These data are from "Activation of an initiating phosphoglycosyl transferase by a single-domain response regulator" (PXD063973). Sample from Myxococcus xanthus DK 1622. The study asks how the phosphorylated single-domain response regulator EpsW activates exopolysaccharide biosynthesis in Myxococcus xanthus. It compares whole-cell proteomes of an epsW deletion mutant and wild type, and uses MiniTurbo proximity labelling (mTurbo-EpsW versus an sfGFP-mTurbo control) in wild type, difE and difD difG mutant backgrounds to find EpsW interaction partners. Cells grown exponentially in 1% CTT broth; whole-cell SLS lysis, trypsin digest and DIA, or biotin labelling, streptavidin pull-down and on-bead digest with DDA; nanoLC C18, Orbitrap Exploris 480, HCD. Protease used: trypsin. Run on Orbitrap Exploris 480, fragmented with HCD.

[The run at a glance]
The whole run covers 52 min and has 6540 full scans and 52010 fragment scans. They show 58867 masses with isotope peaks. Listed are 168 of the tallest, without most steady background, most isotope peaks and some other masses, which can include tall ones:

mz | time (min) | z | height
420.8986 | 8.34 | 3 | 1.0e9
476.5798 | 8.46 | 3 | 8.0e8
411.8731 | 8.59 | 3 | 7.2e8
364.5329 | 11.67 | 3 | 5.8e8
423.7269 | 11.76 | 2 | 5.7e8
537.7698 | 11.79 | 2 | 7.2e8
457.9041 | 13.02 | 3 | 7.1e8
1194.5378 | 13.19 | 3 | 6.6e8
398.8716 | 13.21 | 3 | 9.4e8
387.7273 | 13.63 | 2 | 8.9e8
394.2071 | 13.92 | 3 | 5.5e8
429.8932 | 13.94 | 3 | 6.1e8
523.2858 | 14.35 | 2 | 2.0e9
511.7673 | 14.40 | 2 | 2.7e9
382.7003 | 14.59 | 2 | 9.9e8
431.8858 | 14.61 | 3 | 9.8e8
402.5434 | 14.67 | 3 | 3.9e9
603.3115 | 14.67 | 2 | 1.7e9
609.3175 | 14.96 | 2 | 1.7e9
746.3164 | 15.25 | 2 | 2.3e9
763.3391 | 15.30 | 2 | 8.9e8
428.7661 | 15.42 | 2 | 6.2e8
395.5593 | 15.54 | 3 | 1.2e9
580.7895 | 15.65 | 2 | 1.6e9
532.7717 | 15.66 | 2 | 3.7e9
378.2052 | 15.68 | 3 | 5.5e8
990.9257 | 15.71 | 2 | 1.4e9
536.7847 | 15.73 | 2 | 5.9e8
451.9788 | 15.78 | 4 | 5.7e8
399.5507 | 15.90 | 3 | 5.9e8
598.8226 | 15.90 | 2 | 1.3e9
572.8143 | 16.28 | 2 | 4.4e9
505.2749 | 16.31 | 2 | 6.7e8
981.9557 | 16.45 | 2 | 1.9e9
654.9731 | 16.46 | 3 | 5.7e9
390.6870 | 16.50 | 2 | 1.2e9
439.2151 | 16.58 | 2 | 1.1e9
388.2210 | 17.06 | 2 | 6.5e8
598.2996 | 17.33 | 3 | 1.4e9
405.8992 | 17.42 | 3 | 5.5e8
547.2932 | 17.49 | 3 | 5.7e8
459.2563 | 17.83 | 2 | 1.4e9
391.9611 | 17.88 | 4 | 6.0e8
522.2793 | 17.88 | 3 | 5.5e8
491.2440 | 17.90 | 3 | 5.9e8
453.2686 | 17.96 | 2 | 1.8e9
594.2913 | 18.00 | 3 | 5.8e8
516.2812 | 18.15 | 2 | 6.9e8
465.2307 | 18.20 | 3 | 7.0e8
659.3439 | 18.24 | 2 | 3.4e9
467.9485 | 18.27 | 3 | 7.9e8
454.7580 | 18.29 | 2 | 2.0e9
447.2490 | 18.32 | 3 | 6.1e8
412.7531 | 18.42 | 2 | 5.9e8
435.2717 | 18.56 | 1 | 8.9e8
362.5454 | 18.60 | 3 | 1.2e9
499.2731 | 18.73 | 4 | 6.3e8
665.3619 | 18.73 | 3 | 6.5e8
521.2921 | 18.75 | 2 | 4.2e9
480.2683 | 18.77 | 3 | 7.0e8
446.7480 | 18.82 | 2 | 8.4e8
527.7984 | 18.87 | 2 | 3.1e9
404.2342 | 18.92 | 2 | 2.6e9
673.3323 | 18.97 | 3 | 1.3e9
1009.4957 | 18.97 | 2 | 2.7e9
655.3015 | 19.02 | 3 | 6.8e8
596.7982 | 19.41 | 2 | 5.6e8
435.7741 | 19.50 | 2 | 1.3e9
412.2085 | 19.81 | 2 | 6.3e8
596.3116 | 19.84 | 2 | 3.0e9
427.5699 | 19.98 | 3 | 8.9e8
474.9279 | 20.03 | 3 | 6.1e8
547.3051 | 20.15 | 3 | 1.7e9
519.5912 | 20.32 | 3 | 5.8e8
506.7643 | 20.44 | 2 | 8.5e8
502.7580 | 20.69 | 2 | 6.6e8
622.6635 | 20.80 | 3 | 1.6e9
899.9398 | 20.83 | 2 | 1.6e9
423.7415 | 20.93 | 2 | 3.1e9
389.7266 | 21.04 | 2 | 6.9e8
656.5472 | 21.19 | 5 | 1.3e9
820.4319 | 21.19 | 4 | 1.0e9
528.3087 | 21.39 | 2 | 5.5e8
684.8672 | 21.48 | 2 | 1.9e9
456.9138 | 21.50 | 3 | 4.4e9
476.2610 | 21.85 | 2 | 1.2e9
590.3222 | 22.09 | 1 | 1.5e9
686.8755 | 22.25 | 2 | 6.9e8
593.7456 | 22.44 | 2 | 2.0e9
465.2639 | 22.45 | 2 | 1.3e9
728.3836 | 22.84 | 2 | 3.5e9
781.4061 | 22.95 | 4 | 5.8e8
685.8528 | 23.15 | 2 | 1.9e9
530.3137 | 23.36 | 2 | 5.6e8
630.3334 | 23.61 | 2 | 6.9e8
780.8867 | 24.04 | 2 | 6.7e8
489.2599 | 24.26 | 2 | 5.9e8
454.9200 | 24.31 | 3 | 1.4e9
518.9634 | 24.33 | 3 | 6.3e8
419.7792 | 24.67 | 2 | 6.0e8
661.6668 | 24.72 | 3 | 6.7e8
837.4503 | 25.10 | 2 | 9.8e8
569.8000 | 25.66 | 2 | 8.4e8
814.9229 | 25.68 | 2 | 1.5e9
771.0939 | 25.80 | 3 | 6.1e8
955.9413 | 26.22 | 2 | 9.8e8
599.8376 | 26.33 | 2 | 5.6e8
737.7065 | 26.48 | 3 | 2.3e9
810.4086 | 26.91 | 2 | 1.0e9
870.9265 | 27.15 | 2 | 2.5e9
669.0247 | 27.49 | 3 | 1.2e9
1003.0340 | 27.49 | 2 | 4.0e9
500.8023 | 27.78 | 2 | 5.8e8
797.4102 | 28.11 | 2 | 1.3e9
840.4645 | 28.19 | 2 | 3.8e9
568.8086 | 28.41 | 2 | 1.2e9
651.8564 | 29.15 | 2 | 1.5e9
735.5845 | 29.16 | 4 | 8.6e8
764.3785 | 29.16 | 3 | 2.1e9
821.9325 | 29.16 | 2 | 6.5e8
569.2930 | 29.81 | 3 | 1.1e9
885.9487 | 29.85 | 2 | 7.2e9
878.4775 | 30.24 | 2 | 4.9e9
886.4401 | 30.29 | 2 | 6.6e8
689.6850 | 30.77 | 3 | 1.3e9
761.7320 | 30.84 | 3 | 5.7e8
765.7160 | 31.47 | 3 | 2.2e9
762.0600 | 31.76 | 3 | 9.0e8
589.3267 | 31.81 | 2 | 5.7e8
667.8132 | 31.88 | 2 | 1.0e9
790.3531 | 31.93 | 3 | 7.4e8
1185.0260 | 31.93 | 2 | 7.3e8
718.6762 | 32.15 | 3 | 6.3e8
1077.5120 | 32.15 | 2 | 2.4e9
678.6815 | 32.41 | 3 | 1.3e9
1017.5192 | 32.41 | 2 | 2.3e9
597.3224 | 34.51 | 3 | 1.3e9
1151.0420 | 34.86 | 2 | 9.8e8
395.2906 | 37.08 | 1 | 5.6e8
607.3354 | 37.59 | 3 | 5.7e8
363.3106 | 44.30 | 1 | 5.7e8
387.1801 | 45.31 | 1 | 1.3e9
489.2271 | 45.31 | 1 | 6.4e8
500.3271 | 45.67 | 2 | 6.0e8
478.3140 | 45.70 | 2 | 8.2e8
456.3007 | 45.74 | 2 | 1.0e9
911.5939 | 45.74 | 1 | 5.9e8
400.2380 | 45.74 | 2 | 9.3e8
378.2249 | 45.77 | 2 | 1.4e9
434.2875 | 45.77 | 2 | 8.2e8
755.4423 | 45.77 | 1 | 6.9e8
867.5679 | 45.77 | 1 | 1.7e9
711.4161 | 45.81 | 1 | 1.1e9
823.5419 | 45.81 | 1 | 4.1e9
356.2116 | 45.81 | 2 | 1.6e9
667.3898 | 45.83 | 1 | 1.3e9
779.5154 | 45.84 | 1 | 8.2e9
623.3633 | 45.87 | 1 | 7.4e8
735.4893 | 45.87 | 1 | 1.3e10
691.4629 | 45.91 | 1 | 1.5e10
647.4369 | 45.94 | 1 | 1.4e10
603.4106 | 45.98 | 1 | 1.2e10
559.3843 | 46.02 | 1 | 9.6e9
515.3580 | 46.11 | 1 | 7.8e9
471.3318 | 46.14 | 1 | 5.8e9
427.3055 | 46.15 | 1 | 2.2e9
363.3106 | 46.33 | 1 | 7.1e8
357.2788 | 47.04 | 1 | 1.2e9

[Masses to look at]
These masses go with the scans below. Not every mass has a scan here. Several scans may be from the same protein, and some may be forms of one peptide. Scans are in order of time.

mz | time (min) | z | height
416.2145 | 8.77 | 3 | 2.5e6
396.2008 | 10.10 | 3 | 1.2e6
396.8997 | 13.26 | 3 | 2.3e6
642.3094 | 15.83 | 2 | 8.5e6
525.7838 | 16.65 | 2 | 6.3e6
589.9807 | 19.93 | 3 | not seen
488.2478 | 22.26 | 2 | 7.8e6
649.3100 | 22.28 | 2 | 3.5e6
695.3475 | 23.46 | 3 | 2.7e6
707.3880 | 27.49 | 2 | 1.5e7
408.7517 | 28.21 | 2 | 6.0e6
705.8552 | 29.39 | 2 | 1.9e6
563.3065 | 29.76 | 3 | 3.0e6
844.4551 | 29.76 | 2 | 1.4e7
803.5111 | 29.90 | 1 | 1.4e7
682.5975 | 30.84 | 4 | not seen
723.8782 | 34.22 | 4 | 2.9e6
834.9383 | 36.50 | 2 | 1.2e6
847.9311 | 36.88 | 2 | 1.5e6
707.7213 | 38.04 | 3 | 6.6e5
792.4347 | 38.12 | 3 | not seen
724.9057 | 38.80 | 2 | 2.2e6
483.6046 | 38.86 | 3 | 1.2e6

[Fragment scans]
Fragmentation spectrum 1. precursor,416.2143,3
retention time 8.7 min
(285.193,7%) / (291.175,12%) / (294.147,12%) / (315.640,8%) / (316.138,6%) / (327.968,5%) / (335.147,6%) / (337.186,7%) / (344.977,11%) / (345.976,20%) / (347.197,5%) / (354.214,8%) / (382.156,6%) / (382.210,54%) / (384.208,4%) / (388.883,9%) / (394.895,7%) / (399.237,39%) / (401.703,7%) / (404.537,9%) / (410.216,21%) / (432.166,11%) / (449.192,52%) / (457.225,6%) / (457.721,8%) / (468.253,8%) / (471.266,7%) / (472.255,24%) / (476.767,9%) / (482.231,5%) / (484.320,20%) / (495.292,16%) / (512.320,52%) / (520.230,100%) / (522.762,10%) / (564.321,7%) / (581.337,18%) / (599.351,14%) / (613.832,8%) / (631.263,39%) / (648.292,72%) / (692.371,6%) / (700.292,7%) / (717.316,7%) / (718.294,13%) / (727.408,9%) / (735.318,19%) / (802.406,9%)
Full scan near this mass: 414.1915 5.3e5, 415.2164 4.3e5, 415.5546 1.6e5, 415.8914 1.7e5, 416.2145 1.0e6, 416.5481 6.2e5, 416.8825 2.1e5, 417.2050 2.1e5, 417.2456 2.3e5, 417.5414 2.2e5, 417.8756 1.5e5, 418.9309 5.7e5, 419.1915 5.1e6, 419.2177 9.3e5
Peak assignments: {"b3": 285.193, "b6-H2O²⁺": 291.175, "y5-NH3²⁺": 316.138, "y2": 335.147, "b4-NH3": 382.210, "b4": 399.237, "precursor-H2O³⁺": 410.216, "y3-NH3": 432.166, "y3": 449.192, "b5-NH3": 495.292, "b5": 512.320, "y4": 520.230, "b6-H2O": 581.337, "b6": 599.351, "y5-NH3": 631.263, "y5": 648.292, "y6-H2O": 717.316, "y6-NH3": 718.294, "b7": 727.408, "y6": 735.318}
Peptide call: KGVNISQANC[+57.0215]R (99%)
From: GTP pyrophosphokinase (relA, O52177)

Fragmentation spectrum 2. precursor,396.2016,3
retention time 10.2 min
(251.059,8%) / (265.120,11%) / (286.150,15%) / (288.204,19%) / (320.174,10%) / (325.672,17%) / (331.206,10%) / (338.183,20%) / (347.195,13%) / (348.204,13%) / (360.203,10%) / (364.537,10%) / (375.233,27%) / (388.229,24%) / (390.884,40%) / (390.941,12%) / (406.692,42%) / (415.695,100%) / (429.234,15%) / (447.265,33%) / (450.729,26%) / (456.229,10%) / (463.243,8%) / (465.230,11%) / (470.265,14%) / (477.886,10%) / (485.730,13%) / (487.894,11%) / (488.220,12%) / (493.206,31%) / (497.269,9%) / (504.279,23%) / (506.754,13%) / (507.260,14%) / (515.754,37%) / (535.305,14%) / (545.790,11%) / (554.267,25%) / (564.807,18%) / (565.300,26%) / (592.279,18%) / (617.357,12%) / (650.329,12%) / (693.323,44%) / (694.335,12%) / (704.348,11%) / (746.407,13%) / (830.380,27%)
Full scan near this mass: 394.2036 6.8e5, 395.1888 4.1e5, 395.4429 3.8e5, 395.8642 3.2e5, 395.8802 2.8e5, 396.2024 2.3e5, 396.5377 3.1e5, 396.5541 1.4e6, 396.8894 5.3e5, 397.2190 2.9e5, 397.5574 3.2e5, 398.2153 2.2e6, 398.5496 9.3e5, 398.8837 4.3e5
Peak assignments: {"int(TVH-H2O)": 320.174, "int(TVH)": 338.183, "y7-H2O²⁺": 406.692, "y7²⁺": 415.695, "b9²⁺": 456.229, "y8²⁺": 465.230, "y4": 493.206, "y9-H2O²⁺": 506.754, "y9-H2O²⁺ isotope": 507.260, "y9²⁺": 515.754, "y5": 592.279, "y6": 693.323, "y7": 830.380}
Peptide call: GVTVHTVGC[+57.0215]EK (99%)
From: GTP pyrophosphokinase (relA, O52177)
Probable co-eluting peptide: RREELESIR (3+, m/z 396.55): y2 288.204, y3 375.233, y4 504.279, y5 617.357, y6 746.407

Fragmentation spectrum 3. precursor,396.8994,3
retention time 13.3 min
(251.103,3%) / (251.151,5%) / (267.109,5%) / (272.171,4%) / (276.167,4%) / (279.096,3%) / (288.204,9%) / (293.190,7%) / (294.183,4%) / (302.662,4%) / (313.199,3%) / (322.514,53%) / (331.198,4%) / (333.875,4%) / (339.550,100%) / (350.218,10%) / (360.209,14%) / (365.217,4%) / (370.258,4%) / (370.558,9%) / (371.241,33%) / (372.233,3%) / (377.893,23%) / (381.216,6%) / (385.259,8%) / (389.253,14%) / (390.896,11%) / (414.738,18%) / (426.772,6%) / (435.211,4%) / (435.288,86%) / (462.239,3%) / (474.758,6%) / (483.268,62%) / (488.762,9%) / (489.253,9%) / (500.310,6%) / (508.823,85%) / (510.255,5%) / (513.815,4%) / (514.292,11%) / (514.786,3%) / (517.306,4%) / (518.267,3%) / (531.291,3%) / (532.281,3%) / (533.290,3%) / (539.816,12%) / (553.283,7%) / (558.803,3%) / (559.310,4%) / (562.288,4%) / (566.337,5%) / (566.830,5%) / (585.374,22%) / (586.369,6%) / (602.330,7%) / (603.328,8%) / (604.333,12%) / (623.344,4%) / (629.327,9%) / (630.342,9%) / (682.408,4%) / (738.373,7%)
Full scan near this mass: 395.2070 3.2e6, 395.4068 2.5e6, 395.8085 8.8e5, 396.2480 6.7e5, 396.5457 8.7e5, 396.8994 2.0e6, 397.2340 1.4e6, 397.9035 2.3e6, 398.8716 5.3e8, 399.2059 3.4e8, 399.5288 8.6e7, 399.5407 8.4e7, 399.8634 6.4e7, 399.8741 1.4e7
Peak assignments: {"y2": 288.204, "y5²⁺": 293.190, "b5²⁺": 302.662, "y8³⁺": 339.550, "y6²⁺": 371.241, "y9³⁺": 377.893, "y3": 389.253, "precursor-H2O³⁺": 390.896, "y7-NH3²⁺": 426.772, "y7²⁺": 435.288, "y8-NH3²⁺": 500.310, "y8²⁺": 508.823, "y9²⁺": 566.337, "y5": 585.374}
Peptide call: GDFKRPVTLR (99%)
From: GTP pyrophosphokinase (relA, O52177)

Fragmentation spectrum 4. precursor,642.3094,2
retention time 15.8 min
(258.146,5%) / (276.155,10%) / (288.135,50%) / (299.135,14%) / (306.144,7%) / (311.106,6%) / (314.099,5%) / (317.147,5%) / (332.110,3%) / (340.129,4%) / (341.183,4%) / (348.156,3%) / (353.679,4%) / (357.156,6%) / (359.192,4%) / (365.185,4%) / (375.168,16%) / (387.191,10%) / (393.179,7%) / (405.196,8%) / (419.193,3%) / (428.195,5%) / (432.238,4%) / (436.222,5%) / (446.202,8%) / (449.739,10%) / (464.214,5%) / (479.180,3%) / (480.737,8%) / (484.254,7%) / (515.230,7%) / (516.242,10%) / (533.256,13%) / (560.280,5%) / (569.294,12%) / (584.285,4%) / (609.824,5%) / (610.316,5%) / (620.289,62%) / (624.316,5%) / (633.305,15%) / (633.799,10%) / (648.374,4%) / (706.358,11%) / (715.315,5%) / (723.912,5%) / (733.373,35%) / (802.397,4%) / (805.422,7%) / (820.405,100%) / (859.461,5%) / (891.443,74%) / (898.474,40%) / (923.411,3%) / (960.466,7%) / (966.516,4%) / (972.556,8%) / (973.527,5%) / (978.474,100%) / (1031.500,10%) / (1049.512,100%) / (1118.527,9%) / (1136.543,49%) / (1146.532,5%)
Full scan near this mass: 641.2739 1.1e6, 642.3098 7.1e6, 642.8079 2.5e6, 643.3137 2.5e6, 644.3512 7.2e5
Peak assignments: {"y2-H2O": 258.146, "y2": 276.155, "b3-H2O": 288.135, "b3": 306.144, "int(SASA)": 317.147, "int(SASL)": 359.192, "a4": 365.185, "b4-H2O": 375.168, "y3-H2O": 387.191, "b4": 393.179, "y3": 405.196, "a5": 436.222, "b5-H2O": 446.202, "b5": 464.214, "y9-H2O²⁺": 480.737, "y4": 533.256, "y5": 620.289, "precursor-H2O²⁺": 633.305, "precursor-NH3²⁺": 633.799, "y6": 733.373, "y7-H2O": 802.397, "y7": 820.405, "y8": 891.443, "y9-H2O": 960.466, "y9": 978.474, "y10-H2O": 1031.500, "y10": 1049.512, "y11-H2O": 1118.527, "y11": 1136.543}
Peptide call: FSASASLSQEEK (99%)
From: GTP pyrophosphokinase (relA, O52177)

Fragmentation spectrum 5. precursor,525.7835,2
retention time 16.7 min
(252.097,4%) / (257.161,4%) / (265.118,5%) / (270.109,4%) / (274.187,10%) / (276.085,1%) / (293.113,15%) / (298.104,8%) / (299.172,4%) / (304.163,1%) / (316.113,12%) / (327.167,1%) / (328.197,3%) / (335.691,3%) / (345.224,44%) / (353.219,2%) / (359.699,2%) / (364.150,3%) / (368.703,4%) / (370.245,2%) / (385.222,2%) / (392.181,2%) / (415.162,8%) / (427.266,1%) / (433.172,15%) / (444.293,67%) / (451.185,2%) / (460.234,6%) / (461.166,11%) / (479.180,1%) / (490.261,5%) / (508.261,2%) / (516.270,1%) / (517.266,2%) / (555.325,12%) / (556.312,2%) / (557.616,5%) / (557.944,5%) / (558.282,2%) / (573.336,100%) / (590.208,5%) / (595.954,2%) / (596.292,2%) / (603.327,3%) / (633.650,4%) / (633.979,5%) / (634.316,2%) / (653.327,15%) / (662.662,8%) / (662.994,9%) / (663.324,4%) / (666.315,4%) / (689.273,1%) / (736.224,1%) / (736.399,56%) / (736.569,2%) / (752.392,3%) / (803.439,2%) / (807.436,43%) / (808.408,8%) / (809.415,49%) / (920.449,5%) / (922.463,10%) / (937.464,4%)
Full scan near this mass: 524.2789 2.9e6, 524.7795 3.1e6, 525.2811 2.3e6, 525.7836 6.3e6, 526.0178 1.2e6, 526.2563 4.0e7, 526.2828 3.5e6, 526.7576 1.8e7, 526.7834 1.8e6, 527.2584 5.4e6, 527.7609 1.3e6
Peak assignments: {"b3": 299.172, "y2": 304.163, "y5²⁺": 327.167, "y3-H2O": 385.222, "y8-H2O²⁺": 460.234, "y4": 490.261, "precursor-NH3²⁺": 517.266, "y5": 653.327, "y6": 752.392, "y7": 809.415, "y8-NH3": 920.449, "y8": 937.464}
Peptide call: LQGVYSVER (99%)
From: GTP pyrophosphokinase (relA, O52177)
Probable co-eluting peptide: EDAYEVAVR (2+, m/z 526.26): y2 274.187, b3 316.113, y3 345.224, y4 444.293, b4 479.180, y5 573.336, y6 736.399, y7 807.436, y8 922.463

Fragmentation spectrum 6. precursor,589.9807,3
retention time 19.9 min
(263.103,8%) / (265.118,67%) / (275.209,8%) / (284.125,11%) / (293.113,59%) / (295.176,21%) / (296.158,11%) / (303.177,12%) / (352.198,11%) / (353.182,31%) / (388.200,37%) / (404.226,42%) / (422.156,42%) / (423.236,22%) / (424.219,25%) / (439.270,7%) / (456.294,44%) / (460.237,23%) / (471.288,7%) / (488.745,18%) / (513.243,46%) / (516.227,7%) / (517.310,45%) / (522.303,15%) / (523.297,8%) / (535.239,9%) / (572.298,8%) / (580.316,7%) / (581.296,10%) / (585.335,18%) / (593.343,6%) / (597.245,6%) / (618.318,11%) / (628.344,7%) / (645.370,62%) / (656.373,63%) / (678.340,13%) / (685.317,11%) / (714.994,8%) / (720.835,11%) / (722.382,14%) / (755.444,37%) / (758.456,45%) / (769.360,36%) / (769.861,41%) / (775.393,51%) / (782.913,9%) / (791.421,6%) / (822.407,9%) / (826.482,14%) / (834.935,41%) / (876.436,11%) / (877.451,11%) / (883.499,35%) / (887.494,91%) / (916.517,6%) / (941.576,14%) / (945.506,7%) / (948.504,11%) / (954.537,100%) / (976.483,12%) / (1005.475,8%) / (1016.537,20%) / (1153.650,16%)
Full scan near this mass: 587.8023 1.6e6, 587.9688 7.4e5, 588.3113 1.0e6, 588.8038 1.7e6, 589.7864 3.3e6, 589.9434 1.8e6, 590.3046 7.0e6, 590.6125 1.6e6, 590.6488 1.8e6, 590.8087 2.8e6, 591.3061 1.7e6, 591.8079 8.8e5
Peak assignments: {"y2": 275.209, "y8²⁺": 471.288, "y13-NH3²⁺": 782.913, "y13²⁺": 791.421, "y14²⁺": 834.935, "y8": 941.576, "y10": 1153.650}
Peptide call: VSQYHPDPDLDIIKK (90%)
From: GTP pyrophosphokinase (relA, O52177)

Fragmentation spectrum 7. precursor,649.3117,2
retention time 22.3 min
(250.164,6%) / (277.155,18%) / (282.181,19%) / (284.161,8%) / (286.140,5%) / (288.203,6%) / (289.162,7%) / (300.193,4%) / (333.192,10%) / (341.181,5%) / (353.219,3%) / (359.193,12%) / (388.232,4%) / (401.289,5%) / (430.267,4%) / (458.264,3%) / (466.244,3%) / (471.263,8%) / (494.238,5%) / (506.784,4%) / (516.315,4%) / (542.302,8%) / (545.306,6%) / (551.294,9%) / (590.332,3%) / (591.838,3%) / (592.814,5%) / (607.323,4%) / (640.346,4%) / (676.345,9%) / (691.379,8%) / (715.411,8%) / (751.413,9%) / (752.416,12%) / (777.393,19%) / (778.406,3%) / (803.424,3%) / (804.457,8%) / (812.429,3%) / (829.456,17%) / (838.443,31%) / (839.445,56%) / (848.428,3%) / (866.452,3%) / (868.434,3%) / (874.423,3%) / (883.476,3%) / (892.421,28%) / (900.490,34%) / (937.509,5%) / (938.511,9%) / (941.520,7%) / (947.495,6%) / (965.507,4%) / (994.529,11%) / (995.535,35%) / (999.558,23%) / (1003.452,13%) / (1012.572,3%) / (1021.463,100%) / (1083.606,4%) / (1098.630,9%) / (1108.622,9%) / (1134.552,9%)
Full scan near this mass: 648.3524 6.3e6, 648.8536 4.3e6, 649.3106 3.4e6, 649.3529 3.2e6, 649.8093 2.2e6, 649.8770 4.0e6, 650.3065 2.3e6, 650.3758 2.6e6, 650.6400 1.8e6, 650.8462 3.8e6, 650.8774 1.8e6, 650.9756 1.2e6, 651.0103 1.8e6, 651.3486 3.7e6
Peak assignments: {"b2": 277.155, "y2": 288.203, "y3": 401.289, "y4": 516.315, "y5": 676.345, "y6": 777.393, "y7": 892.421, "y8-H2O": 1003.452, "y8": 1021.463, "y9": 1134.552}
Peptide call: YIEDTC[+57.0215]DLIR (90%)
From: GTP pyrophosphokinase (relA, O52177)
Probable co-eluting peptide: VTVVANGIQEIR (2+, m/z 649.87): b3 300.193, y4 545.306, y6 715.411, y7 829.456, y8 900.490, y9 999.558, y10 1098.630

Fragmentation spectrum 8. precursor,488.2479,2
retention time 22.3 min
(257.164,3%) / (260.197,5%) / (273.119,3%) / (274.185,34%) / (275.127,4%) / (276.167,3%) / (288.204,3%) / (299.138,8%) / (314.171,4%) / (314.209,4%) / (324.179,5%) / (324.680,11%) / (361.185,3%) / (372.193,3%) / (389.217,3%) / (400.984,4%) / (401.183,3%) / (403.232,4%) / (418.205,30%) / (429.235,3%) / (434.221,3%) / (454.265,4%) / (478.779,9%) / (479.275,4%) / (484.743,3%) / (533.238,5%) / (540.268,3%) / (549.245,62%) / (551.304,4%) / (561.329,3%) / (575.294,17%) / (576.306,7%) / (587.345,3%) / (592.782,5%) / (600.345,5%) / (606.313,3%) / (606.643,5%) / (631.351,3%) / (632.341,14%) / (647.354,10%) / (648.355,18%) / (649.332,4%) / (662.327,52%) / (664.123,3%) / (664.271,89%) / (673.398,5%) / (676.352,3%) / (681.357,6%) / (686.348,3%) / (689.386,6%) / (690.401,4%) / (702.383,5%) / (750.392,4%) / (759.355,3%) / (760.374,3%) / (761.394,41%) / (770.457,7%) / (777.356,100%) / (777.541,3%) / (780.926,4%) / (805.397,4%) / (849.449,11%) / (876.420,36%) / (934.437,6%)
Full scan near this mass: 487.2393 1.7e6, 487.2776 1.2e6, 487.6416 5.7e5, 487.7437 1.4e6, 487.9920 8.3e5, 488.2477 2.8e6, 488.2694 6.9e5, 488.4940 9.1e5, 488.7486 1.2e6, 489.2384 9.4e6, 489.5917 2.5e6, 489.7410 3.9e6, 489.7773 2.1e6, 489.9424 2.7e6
Peak assignments: {"y2-NH3": 257.164, "y2": 274.185, "b3": 314.171, "y3": 389.217, "int(WDV)": 401.183, "y4": 575.294, "y5": 662.327, "y6": 761.394, "y7": 876.420}
Peptide call: VDVSWDVR (99%)
From: GTP pyrophosphokinase (relA, O52177)

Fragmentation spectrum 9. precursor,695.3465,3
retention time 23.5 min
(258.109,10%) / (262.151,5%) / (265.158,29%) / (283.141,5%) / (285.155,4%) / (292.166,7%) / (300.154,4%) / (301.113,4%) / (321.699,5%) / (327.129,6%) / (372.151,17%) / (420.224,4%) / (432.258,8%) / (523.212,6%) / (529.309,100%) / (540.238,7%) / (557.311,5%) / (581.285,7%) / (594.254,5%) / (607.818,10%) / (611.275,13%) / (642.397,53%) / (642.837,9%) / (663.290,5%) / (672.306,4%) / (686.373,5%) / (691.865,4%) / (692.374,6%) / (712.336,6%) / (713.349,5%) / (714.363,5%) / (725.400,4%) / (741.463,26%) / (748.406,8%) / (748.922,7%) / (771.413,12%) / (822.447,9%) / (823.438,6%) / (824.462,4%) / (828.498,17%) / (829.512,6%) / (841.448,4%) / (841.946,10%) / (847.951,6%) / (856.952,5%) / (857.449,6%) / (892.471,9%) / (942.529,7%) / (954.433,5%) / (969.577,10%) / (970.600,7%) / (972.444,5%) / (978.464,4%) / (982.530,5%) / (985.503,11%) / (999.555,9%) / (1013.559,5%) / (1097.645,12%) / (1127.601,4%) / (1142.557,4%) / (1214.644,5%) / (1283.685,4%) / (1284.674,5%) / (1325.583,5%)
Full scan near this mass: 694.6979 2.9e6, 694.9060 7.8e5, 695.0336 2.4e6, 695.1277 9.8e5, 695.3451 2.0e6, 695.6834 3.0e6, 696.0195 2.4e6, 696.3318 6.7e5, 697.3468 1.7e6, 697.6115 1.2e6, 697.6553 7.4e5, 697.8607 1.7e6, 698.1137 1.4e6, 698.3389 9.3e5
Peak assignments: {"b3": 258.109, "y2": 262.151, "y5²⁺": 265.158, "int(ANP)": 283.141, "int(DAN)": 301.113, "y6²⁺": 321.699, "b4": 372.151, "y4": 432.258, "b6-NH3": 523.212, "y5": 529.309, "b6": 540.238, "b7-NH3": 594.254, "b7": 611.275, "y6": 642.397, "b8": 712.336, "y7": 741.463, "y8": 828.498, "y19-H2O²⁺": 847.951, "y19²⁺": 856.952, "y19²⁺ isotope": 857.449, "y9": 942.529, "y10-NH3": 982.530, "y10": 999.555, "y12": 1127.601, "b16-H2O": 1325.583}
Peptide call: ADANPAATTSGGAGNSVLPGLSR (90%)
From: GTP pyrophosphokinase (relA, O52177)

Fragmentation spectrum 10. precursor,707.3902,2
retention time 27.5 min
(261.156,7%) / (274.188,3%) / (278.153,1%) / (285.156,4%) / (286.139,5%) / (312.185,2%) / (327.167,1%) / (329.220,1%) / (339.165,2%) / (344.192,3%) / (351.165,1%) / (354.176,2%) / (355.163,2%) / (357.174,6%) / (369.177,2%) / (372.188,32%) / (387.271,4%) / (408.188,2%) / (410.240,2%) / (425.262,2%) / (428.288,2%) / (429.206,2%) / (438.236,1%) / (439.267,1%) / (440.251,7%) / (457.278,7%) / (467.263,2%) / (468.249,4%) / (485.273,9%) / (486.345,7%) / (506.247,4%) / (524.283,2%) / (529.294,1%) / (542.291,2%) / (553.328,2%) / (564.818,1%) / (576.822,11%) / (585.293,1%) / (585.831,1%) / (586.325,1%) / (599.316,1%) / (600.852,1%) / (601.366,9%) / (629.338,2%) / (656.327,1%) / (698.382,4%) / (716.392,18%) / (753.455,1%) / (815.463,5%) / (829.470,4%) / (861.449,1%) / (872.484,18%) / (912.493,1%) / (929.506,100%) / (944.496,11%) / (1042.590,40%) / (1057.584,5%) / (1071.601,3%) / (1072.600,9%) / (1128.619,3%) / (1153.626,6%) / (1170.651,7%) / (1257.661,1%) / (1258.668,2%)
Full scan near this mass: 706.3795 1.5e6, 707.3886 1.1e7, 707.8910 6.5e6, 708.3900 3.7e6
Peak assignments: {"y2": 274.188, "int(GVQ)": 285.156, "a4": 344.192, "b4-H2O": 354.176, "b4-NH3": 355.163, "b4": 372.188, "y3": 387.271, "a5": 457.278, "b5-H2O": 467.263, "b5-NH3": 468.249, "b5": 485.273, "y4": 486.345, "b6-H2O": 524.283, "b6": 542.291, "y11-H2O²⁺": 576.822, "y11²⁺": 585.831, "b7": 599.316, "y5": 601.366, "b8": 698.382, "y6": 716.392, "y7": 815.463, "y8": 872.484, "y9": 929.506, "y10": 1042.590, "y11-NH3": 1153.626, "y11": 1170.651}
Peptide call: SGVQIGGVDDVLVR (99%)
From: GTP pyrophosphokinase (relA, O52177)

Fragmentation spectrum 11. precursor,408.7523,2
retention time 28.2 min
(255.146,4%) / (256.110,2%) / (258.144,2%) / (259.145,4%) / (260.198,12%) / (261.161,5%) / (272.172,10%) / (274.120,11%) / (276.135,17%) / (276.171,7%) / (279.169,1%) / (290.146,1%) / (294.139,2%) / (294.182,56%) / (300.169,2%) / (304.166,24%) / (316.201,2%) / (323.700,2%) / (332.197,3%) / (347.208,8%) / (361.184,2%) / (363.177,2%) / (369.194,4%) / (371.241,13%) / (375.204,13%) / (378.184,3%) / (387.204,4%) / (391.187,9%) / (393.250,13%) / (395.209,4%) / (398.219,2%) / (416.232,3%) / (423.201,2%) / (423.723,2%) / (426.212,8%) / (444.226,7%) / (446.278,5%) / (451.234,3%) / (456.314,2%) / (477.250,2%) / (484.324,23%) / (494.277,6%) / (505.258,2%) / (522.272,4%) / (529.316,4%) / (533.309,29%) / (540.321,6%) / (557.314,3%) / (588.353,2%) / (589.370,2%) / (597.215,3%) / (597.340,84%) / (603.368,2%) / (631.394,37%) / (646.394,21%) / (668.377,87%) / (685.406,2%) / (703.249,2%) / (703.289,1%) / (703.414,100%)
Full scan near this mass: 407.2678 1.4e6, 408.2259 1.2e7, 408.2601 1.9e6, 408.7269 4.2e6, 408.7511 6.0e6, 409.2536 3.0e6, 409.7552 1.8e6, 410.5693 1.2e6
Peak assignments: {"int(GIS)": 258.144, "y2": 260.198, "y5²⁺": 323.700, "int(ISW-H2O)": 369.194, "int(ISW)": 387.204, "int(GISW)": 444.226, "y3": 446.278, "a5": 529.316, "y4": 533.309, "b5": 557.314, "y5": 646.394, "y6-H2O": 685.406, "y6": 703.414}
Peptide call: LGISWIK (80%)
From: GTP pyrophosphokinase (relA, O52177), if the peptide is right
Probable co-eluting peptide: FAGFVFK (2+, m/z 408.22): b3 276.135, y2 294.182, y3 393.250, b4 423.201, b5 522.272, y4 540.321, y5 597.340, y6 668.377

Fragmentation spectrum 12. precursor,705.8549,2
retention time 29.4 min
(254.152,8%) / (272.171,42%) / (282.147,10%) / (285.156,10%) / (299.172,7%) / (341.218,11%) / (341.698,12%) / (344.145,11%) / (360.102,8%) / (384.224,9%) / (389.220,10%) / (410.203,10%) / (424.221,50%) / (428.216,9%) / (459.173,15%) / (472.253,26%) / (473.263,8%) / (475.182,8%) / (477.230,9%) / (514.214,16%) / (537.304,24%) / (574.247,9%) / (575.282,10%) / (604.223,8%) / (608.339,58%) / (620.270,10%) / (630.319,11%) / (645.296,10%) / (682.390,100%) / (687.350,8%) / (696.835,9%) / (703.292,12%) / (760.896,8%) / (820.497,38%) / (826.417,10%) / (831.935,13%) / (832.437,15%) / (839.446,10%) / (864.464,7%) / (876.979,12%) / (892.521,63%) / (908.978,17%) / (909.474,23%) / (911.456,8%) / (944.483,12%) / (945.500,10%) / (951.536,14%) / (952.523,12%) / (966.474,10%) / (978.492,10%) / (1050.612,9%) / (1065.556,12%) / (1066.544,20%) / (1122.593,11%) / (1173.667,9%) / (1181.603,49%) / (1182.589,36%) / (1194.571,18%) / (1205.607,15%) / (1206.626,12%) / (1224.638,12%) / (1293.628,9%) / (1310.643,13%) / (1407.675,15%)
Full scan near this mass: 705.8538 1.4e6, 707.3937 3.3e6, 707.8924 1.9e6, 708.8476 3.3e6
Peak assignments: {"int(VAIG)": 341.218, "b3": 344.145, "int(EDD)": 360.102, "y4": 424.221, "b4": 459.173, "y5": 537.304, "y6": 608.339, "precursor-NH3²⁺": 696.835, "b6": 703.292, "y8": 820.497, "y9": 951.536, "y10": 1066.544, "y11": 1181.603, "y12-NH3": 1293.628, "y12": 1310.643}
Peptide call: VEDDMLVAIGYGK at M+1 (99%)
From: GTP pyrophosphokinase (relA, O52177)

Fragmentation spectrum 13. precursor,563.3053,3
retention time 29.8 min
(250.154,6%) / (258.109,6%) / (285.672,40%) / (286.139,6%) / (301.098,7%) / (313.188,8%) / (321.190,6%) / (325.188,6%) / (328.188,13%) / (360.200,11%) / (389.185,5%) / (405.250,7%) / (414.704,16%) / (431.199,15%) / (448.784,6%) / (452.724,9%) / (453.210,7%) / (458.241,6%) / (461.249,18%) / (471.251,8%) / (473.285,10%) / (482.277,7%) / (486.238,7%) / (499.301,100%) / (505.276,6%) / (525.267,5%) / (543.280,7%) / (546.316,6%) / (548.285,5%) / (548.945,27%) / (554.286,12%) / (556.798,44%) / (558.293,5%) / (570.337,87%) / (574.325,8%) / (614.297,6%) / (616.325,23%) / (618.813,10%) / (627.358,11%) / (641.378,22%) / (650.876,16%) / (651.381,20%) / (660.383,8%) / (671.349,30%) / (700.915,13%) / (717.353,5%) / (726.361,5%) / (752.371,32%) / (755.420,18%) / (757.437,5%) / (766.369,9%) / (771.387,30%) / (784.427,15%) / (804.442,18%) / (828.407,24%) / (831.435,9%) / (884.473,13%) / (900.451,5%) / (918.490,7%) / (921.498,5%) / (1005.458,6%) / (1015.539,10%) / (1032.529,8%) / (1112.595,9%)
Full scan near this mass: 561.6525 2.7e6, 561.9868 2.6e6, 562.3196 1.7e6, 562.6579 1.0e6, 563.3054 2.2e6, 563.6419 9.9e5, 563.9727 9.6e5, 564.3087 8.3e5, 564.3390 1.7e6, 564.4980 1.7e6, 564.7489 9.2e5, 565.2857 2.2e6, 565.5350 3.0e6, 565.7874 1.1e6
Peak assignments: {"y5²⁺": 285.672, "b3": 313.188, "y6²⁺": 321.190, "y3": 360.200, "y4": 473.285, "b5-H2O": 525.267, "b5": 543.280, "y5": 570.337, "y6": 641.378, "b7": 771.387, "y7": 804.442, "b8": 884.473}
Peptide call: IAQETLDIYAPLANR (99%)
From: GTP pyrophosphokinase (relA, O52177)

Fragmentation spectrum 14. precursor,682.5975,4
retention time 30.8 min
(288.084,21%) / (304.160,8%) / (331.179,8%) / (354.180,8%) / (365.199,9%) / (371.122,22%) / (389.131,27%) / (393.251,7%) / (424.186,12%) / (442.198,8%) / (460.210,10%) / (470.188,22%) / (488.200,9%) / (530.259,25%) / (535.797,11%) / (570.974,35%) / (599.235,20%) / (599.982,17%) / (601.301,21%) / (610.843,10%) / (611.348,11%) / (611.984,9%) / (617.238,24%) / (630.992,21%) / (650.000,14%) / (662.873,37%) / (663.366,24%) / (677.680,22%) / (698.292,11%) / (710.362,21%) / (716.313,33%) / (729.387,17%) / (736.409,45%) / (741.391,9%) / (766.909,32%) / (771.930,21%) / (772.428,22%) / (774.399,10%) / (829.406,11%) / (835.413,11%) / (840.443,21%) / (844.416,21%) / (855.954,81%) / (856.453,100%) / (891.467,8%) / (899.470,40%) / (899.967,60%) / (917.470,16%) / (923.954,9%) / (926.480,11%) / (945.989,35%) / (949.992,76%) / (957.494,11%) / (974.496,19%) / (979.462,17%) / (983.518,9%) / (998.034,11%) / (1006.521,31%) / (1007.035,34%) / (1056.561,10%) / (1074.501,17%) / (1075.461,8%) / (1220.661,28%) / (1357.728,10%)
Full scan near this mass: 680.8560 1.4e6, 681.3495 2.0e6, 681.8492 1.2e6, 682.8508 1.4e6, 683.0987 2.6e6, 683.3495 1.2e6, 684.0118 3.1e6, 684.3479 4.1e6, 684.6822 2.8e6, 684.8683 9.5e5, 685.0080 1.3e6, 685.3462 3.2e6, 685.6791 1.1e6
Peak assignments: {"b3": 288.084, "int(PQQ)": 354.180, "b4-H2O": 371.122, "b4": 389.131, "y3": 393.251, "b5-H2O": 470.188, "b5": 488.200, "y14³⁺": 570.974, "b6-H2O": 599.235, "y15³⁺": 599.982, "y10²⁺": 610.843, "y10²⁺ isotope": 611.348, "b6": 617.238, "b7": 716.313, "y14²⁺": 855.954, "y14²⁺ isotope": 856.453, "y7-NH3": 891.467, "y15²⁺": 899.470, "y15²⁺ isotope": 899.967, "y16²⁺": 949.992, "y10": 1220.661, "y11": 1357.728}
Peptide call: N[+0.9840]GDTVEVLTSPQQHPSKDWLTFVK (90%)
From: GTP pyrophosphokinase (relA, O52177)

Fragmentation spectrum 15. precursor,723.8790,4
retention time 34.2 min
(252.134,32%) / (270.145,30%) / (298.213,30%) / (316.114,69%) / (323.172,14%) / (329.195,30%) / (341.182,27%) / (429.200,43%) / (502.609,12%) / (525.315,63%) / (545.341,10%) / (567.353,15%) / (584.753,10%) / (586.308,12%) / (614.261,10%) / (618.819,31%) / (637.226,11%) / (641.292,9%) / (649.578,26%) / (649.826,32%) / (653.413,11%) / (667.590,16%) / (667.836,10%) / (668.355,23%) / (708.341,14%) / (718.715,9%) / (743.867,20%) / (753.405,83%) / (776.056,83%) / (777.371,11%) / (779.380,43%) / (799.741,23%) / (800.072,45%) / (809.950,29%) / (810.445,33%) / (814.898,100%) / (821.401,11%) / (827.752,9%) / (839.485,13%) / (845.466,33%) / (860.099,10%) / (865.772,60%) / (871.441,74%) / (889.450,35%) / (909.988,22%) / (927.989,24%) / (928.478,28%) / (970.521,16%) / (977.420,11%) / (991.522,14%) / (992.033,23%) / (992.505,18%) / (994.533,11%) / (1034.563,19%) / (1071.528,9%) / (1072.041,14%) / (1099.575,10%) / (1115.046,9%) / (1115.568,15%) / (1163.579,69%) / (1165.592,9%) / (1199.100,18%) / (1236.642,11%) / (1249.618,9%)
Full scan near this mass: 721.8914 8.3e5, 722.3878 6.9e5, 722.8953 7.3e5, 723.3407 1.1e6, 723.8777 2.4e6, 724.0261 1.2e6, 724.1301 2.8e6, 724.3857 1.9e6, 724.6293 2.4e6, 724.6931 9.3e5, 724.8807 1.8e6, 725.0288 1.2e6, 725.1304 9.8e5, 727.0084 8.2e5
Peak assignments: {"int(APT-H2O)": 252.134, "int(APT)": 270.145, "b3": 298.213, "y3": 329.195, "int(APTA)": 341.182, "y13³⁺": 502.609, "y5": 525.315, "b6": 567.353, "int(PTAPSC[+57.0215])": 614.261, "y10²⁺": 618.819, "int(PSC[+57.0215]YE)": 637.226, "y23⁴⁺": 649.578, "y23⁴⁺ isotope": 649.826, "y6": 653.413, "y11²⁺": 668.355, "y13²⁺": 753.405, "y20³⁺": 776.056, "y21³⁺": 799.741, "y21³⁺ isotope": 800.072, "y14²⁺": 809.950, "y14²⁺ isotope": 810.445, "y7": 839.485, "y15²⁺": 845.466, "y23³⁺": 865.772, "y24³⁺": 889.450, "y16²⁺": 909.988, "y8": 970.521, "y17²⁺": 991.522, "y18²⁺": 1071.528, "y9": 1099.575, "y19²⁺": 1115.046, "y20²⁺": 1163.579, "y21²⁺": 1199.100, "y10": 1236.642, "y22²⁺": 1249.618}
Peptide call: IIAPTAPSC[+57.0215]YEALGLVHEMWKPVPGR (99%)
From: GTP pyrophosphokinase (relA, O52177)

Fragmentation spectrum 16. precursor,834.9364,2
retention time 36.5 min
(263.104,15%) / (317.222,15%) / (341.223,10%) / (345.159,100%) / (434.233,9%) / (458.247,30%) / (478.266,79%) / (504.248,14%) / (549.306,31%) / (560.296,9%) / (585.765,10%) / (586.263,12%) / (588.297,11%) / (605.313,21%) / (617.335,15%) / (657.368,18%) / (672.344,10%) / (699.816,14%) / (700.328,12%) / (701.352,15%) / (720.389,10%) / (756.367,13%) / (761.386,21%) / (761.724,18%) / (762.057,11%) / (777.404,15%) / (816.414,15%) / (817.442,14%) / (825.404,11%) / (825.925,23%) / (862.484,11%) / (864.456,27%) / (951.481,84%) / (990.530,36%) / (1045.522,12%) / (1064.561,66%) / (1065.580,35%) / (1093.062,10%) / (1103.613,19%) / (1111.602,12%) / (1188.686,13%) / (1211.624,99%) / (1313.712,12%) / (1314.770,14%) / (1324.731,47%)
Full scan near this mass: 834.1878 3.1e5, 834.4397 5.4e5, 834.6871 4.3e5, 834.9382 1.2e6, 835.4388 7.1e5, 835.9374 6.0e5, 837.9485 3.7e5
Peak assignments: {"b3": 345.159, "b4": 458.247, "y4": 478.266, "y5": 549.306, "b5": 605.313, "y7": 777.404, "precursor-H2O²⁺": 825.925, "y8": 864.456, "y9": 951.481, "y10": 1064.561, "y11": 1211.624, "y12": 1324.731}
Peptide call: MNVLFISSEVAPFSK (99%)
From: Glycogen synthase (glgA, Q1DCS0)

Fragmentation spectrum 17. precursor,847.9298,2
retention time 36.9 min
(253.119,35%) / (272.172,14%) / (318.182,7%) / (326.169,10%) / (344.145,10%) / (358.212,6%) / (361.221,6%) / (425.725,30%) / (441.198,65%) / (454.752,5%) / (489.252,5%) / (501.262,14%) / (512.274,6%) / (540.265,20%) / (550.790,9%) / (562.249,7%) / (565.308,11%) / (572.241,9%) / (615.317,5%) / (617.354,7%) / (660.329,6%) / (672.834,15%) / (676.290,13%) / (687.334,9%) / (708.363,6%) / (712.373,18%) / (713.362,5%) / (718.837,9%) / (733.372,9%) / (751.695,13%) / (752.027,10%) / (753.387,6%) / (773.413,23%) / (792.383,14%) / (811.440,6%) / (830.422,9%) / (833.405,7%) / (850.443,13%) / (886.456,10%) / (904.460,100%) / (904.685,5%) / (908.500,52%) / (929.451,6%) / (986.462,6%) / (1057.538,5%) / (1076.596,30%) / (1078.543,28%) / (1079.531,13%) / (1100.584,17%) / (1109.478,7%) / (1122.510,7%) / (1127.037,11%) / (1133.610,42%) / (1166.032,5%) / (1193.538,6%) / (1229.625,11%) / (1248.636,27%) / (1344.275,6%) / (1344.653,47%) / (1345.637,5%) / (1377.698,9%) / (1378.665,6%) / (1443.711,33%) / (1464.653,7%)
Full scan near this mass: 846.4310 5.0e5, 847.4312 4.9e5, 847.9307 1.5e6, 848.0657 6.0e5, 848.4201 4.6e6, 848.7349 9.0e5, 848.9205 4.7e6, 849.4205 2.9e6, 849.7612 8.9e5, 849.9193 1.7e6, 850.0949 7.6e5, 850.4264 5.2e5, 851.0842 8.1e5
Peak assignments: {"b3": 318.182, "y3": 361.221, "y8²⁺": 454.752, "b5": 562.249, "y5": 565.308, "y6": 712.373, "y7": 811.440, "y8": 908.500, "y10": 1076.596, "y11": 1133.610, "y12": 1248.636, "y13": 1377.698}
Peptide call: FGLEDGPAPVFGFVSR (99%)
From: Glycogen synthase (glgA, Q1DCS0)

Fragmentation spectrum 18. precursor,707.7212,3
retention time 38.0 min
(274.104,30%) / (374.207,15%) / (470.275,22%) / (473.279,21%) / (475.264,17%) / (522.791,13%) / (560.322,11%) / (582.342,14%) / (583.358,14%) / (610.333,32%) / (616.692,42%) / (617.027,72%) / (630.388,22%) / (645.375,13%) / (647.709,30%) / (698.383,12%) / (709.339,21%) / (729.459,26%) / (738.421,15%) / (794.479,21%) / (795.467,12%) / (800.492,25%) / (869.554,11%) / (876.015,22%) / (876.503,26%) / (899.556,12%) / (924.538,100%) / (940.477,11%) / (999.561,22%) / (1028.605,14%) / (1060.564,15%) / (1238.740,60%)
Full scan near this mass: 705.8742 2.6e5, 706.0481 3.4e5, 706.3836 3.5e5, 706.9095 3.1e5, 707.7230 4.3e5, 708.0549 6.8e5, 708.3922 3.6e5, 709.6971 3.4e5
Peak assignments: {"b3": 274.104, "int(PYL)": 374.207, "int(PYLV)": 473.279, "int(PYLVH)": 610.333, "y17³⁺": 616.692, "y17³⁺ isotope": 617.027, "y7": 729.459, "y15²⁺": 794.479, "y8": 800.492, "y16²⁺": 876.015, "y9": 899.556, "y17²⁺": 924.538, "y10": 1028.605, "y12": 1238.740}
Peptide call: SGEPYLVHPLEVAGILGELK (90%)
From: GTP pyrophosphokinase (relA, O52177)

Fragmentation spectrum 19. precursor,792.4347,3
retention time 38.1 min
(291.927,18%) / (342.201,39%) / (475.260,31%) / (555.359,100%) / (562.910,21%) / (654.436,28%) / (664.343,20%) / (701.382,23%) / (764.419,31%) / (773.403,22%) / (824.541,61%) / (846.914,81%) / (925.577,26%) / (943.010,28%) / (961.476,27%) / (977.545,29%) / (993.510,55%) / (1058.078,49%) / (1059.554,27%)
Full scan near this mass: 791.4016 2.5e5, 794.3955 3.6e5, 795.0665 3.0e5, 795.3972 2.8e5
Peak assignments: {"y5": 555.359, "y6": 654.436, "y8": 824.541, "y9": 925.577, "y19²⁺": 1058.078}
Peptide call: FIPDIIHANDWQTGLVPVALR (90%)
From: Glycogen synthase (glgA, Q1DCS0)

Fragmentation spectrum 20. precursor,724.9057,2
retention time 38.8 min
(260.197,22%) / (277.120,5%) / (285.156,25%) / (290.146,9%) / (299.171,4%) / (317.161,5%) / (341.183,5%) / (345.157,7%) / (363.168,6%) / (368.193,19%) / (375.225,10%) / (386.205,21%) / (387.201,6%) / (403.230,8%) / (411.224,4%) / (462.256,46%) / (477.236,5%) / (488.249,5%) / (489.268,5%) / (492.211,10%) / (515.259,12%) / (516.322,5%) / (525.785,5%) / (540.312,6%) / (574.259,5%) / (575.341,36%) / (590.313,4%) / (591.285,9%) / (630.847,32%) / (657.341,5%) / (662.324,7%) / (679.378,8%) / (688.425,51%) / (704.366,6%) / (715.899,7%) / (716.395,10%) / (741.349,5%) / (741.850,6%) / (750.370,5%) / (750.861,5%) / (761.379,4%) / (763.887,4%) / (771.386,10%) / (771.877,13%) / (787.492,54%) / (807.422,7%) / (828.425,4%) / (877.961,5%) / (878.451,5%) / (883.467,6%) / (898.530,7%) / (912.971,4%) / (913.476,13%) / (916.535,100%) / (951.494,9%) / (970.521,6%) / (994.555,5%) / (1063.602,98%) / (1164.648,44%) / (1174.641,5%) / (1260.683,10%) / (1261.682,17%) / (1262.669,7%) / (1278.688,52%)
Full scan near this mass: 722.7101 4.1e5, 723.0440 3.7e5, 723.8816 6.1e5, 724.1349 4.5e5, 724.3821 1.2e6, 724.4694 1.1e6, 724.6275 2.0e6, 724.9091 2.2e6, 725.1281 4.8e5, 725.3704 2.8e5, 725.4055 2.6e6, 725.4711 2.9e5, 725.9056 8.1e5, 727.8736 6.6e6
Peak assignments: {"y2": 260.197, "int(FE)": 277.120, "b3": 285.156, "int(NTF-H2O)": 345.157, "int(NTF)": 363.168, "b4-H2O": 368.193, "y3": 375.225, "b4": 386.205, "y4": 462.256, "int(TFEV)": 477.236, "int(FEVI)": 489.268, "int(NTFE)": 492.211, "b5-H2O": 515.259, "y5": 575.341, "y11-H2O²⁺": 630.847, "y6": 688.425, "precursor-H2O²⁺": 715.899, "precursor-NH3²⁺": 716.395, "b7": 761.379, "y7": 787.492, "y8-H2O": 898.530, "y8": 916.535, "b9-NH3": 970.521, "y9": 1063.602, "y10": 1164.648, "y11-H2O": 1260.683, "y11-NH3": 1261.682, "y11": 1278.688}
Peptide call: AVNTFEVIISDLK (99%)
From: GTP pyrophosphokinase (relA, O52177)

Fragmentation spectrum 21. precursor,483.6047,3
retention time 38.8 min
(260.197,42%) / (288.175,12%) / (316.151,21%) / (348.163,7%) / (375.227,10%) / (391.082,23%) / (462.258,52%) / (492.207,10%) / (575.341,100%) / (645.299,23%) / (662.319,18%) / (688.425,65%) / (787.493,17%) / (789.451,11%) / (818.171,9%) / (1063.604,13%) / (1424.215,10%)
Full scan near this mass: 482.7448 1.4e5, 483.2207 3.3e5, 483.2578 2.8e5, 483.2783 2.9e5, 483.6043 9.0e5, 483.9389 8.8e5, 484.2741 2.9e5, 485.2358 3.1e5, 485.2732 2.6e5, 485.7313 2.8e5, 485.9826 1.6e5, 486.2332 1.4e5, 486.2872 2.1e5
The same neutral mass as scan 20, in a different charge state and at about the same time. Shared peaks include that scan's y2, y3, y4, y5, y6, y7 and y9.
Peak assignments: {"y2": 260.197, "y5²⁺": 288.175, "int(ISD)": 316.151, "y3": 375.227, "y4": 462.258, "int(NTFE)": 492.207, "y5": 575.341, "b6": 662.319, "y6": 688.425, "y7": 787.493, "y9": 1063.604}
Peptide call: AVNTFEVIISDLK (99%)
From: GTP pyrophosphokinase (relA, O52177)

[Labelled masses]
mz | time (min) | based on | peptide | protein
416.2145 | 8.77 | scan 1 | KGVNISQANC[+57.0215]R | relA
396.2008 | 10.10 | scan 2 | GVTVHTVGC[+57.0215]EK | relA
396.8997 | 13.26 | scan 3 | GDFKRPVTLR | relA
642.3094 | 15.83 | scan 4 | FSASASLSQEEK | relA
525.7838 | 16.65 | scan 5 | LQGVYSVER | relA
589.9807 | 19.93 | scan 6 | VSQYHPDPDLDIIKK | relA
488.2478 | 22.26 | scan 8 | VDVSWDVR | relA
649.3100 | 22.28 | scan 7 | YIEDTC[+57.0215]DLIR | relA
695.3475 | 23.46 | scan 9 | ADANPAATTSGGAGNSVLPGLSR | relA
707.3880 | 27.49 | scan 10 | SGVQIGGVDDVLVR | relA
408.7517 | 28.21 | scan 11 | LGISWIK (uncertain) | relA, if the peptide is right
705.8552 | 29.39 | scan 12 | VEDDMLVAIGYGK at M+1 | relA
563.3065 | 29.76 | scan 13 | IAQETLDIYAPLANR | relA
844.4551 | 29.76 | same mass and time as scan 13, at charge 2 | IAQETLDIYAPLANR | relA
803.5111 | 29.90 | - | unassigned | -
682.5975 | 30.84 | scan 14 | N[+0.9840]GDTVEVLTSPQQHPSKDWLTFVK | relA
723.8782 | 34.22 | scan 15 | IIAPTAPSC[+57.0215]YEALGLVHEMWKPVPGR | relA
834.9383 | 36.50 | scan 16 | MNVLFISSEVAPFSK | glgA
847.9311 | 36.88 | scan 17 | FGLEDGPAPVFGFVSR | glgA
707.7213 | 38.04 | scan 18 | SGEPYLVHPLEVAGILGELK | relA
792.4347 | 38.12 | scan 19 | FIPDIIHANDWQTGLVPVALR | glgA
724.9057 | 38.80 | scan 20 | AVNTFEVIISDLK | relA
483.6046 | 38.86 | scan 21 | AVNTFEVIISDLK | relA

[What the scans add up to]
- Scans 1, 2, 3, 4, 5, 6, 7, 8, 9, 10, 12, 13, 14, 15, 18, 20 and 21: 16 peptides of GTP pyrophosphokinase (relA, O52177). These scans cover residues 29-43, 59-78, 124-135, 179-193, 233-242, 286-311, 459-482, 541-553, 578-600, 615-628, 650-660, 670-687, 707-717, 724-736 and 748-756 of its 757 residues. Scan 11 may belong here too.
- Scans 16, 17 and 19: 3 peptides of Glycogen synthase (glgA, Q1DCS0). These scans cover residues 1-15, 130-150 and 290-305 of its 477 residues.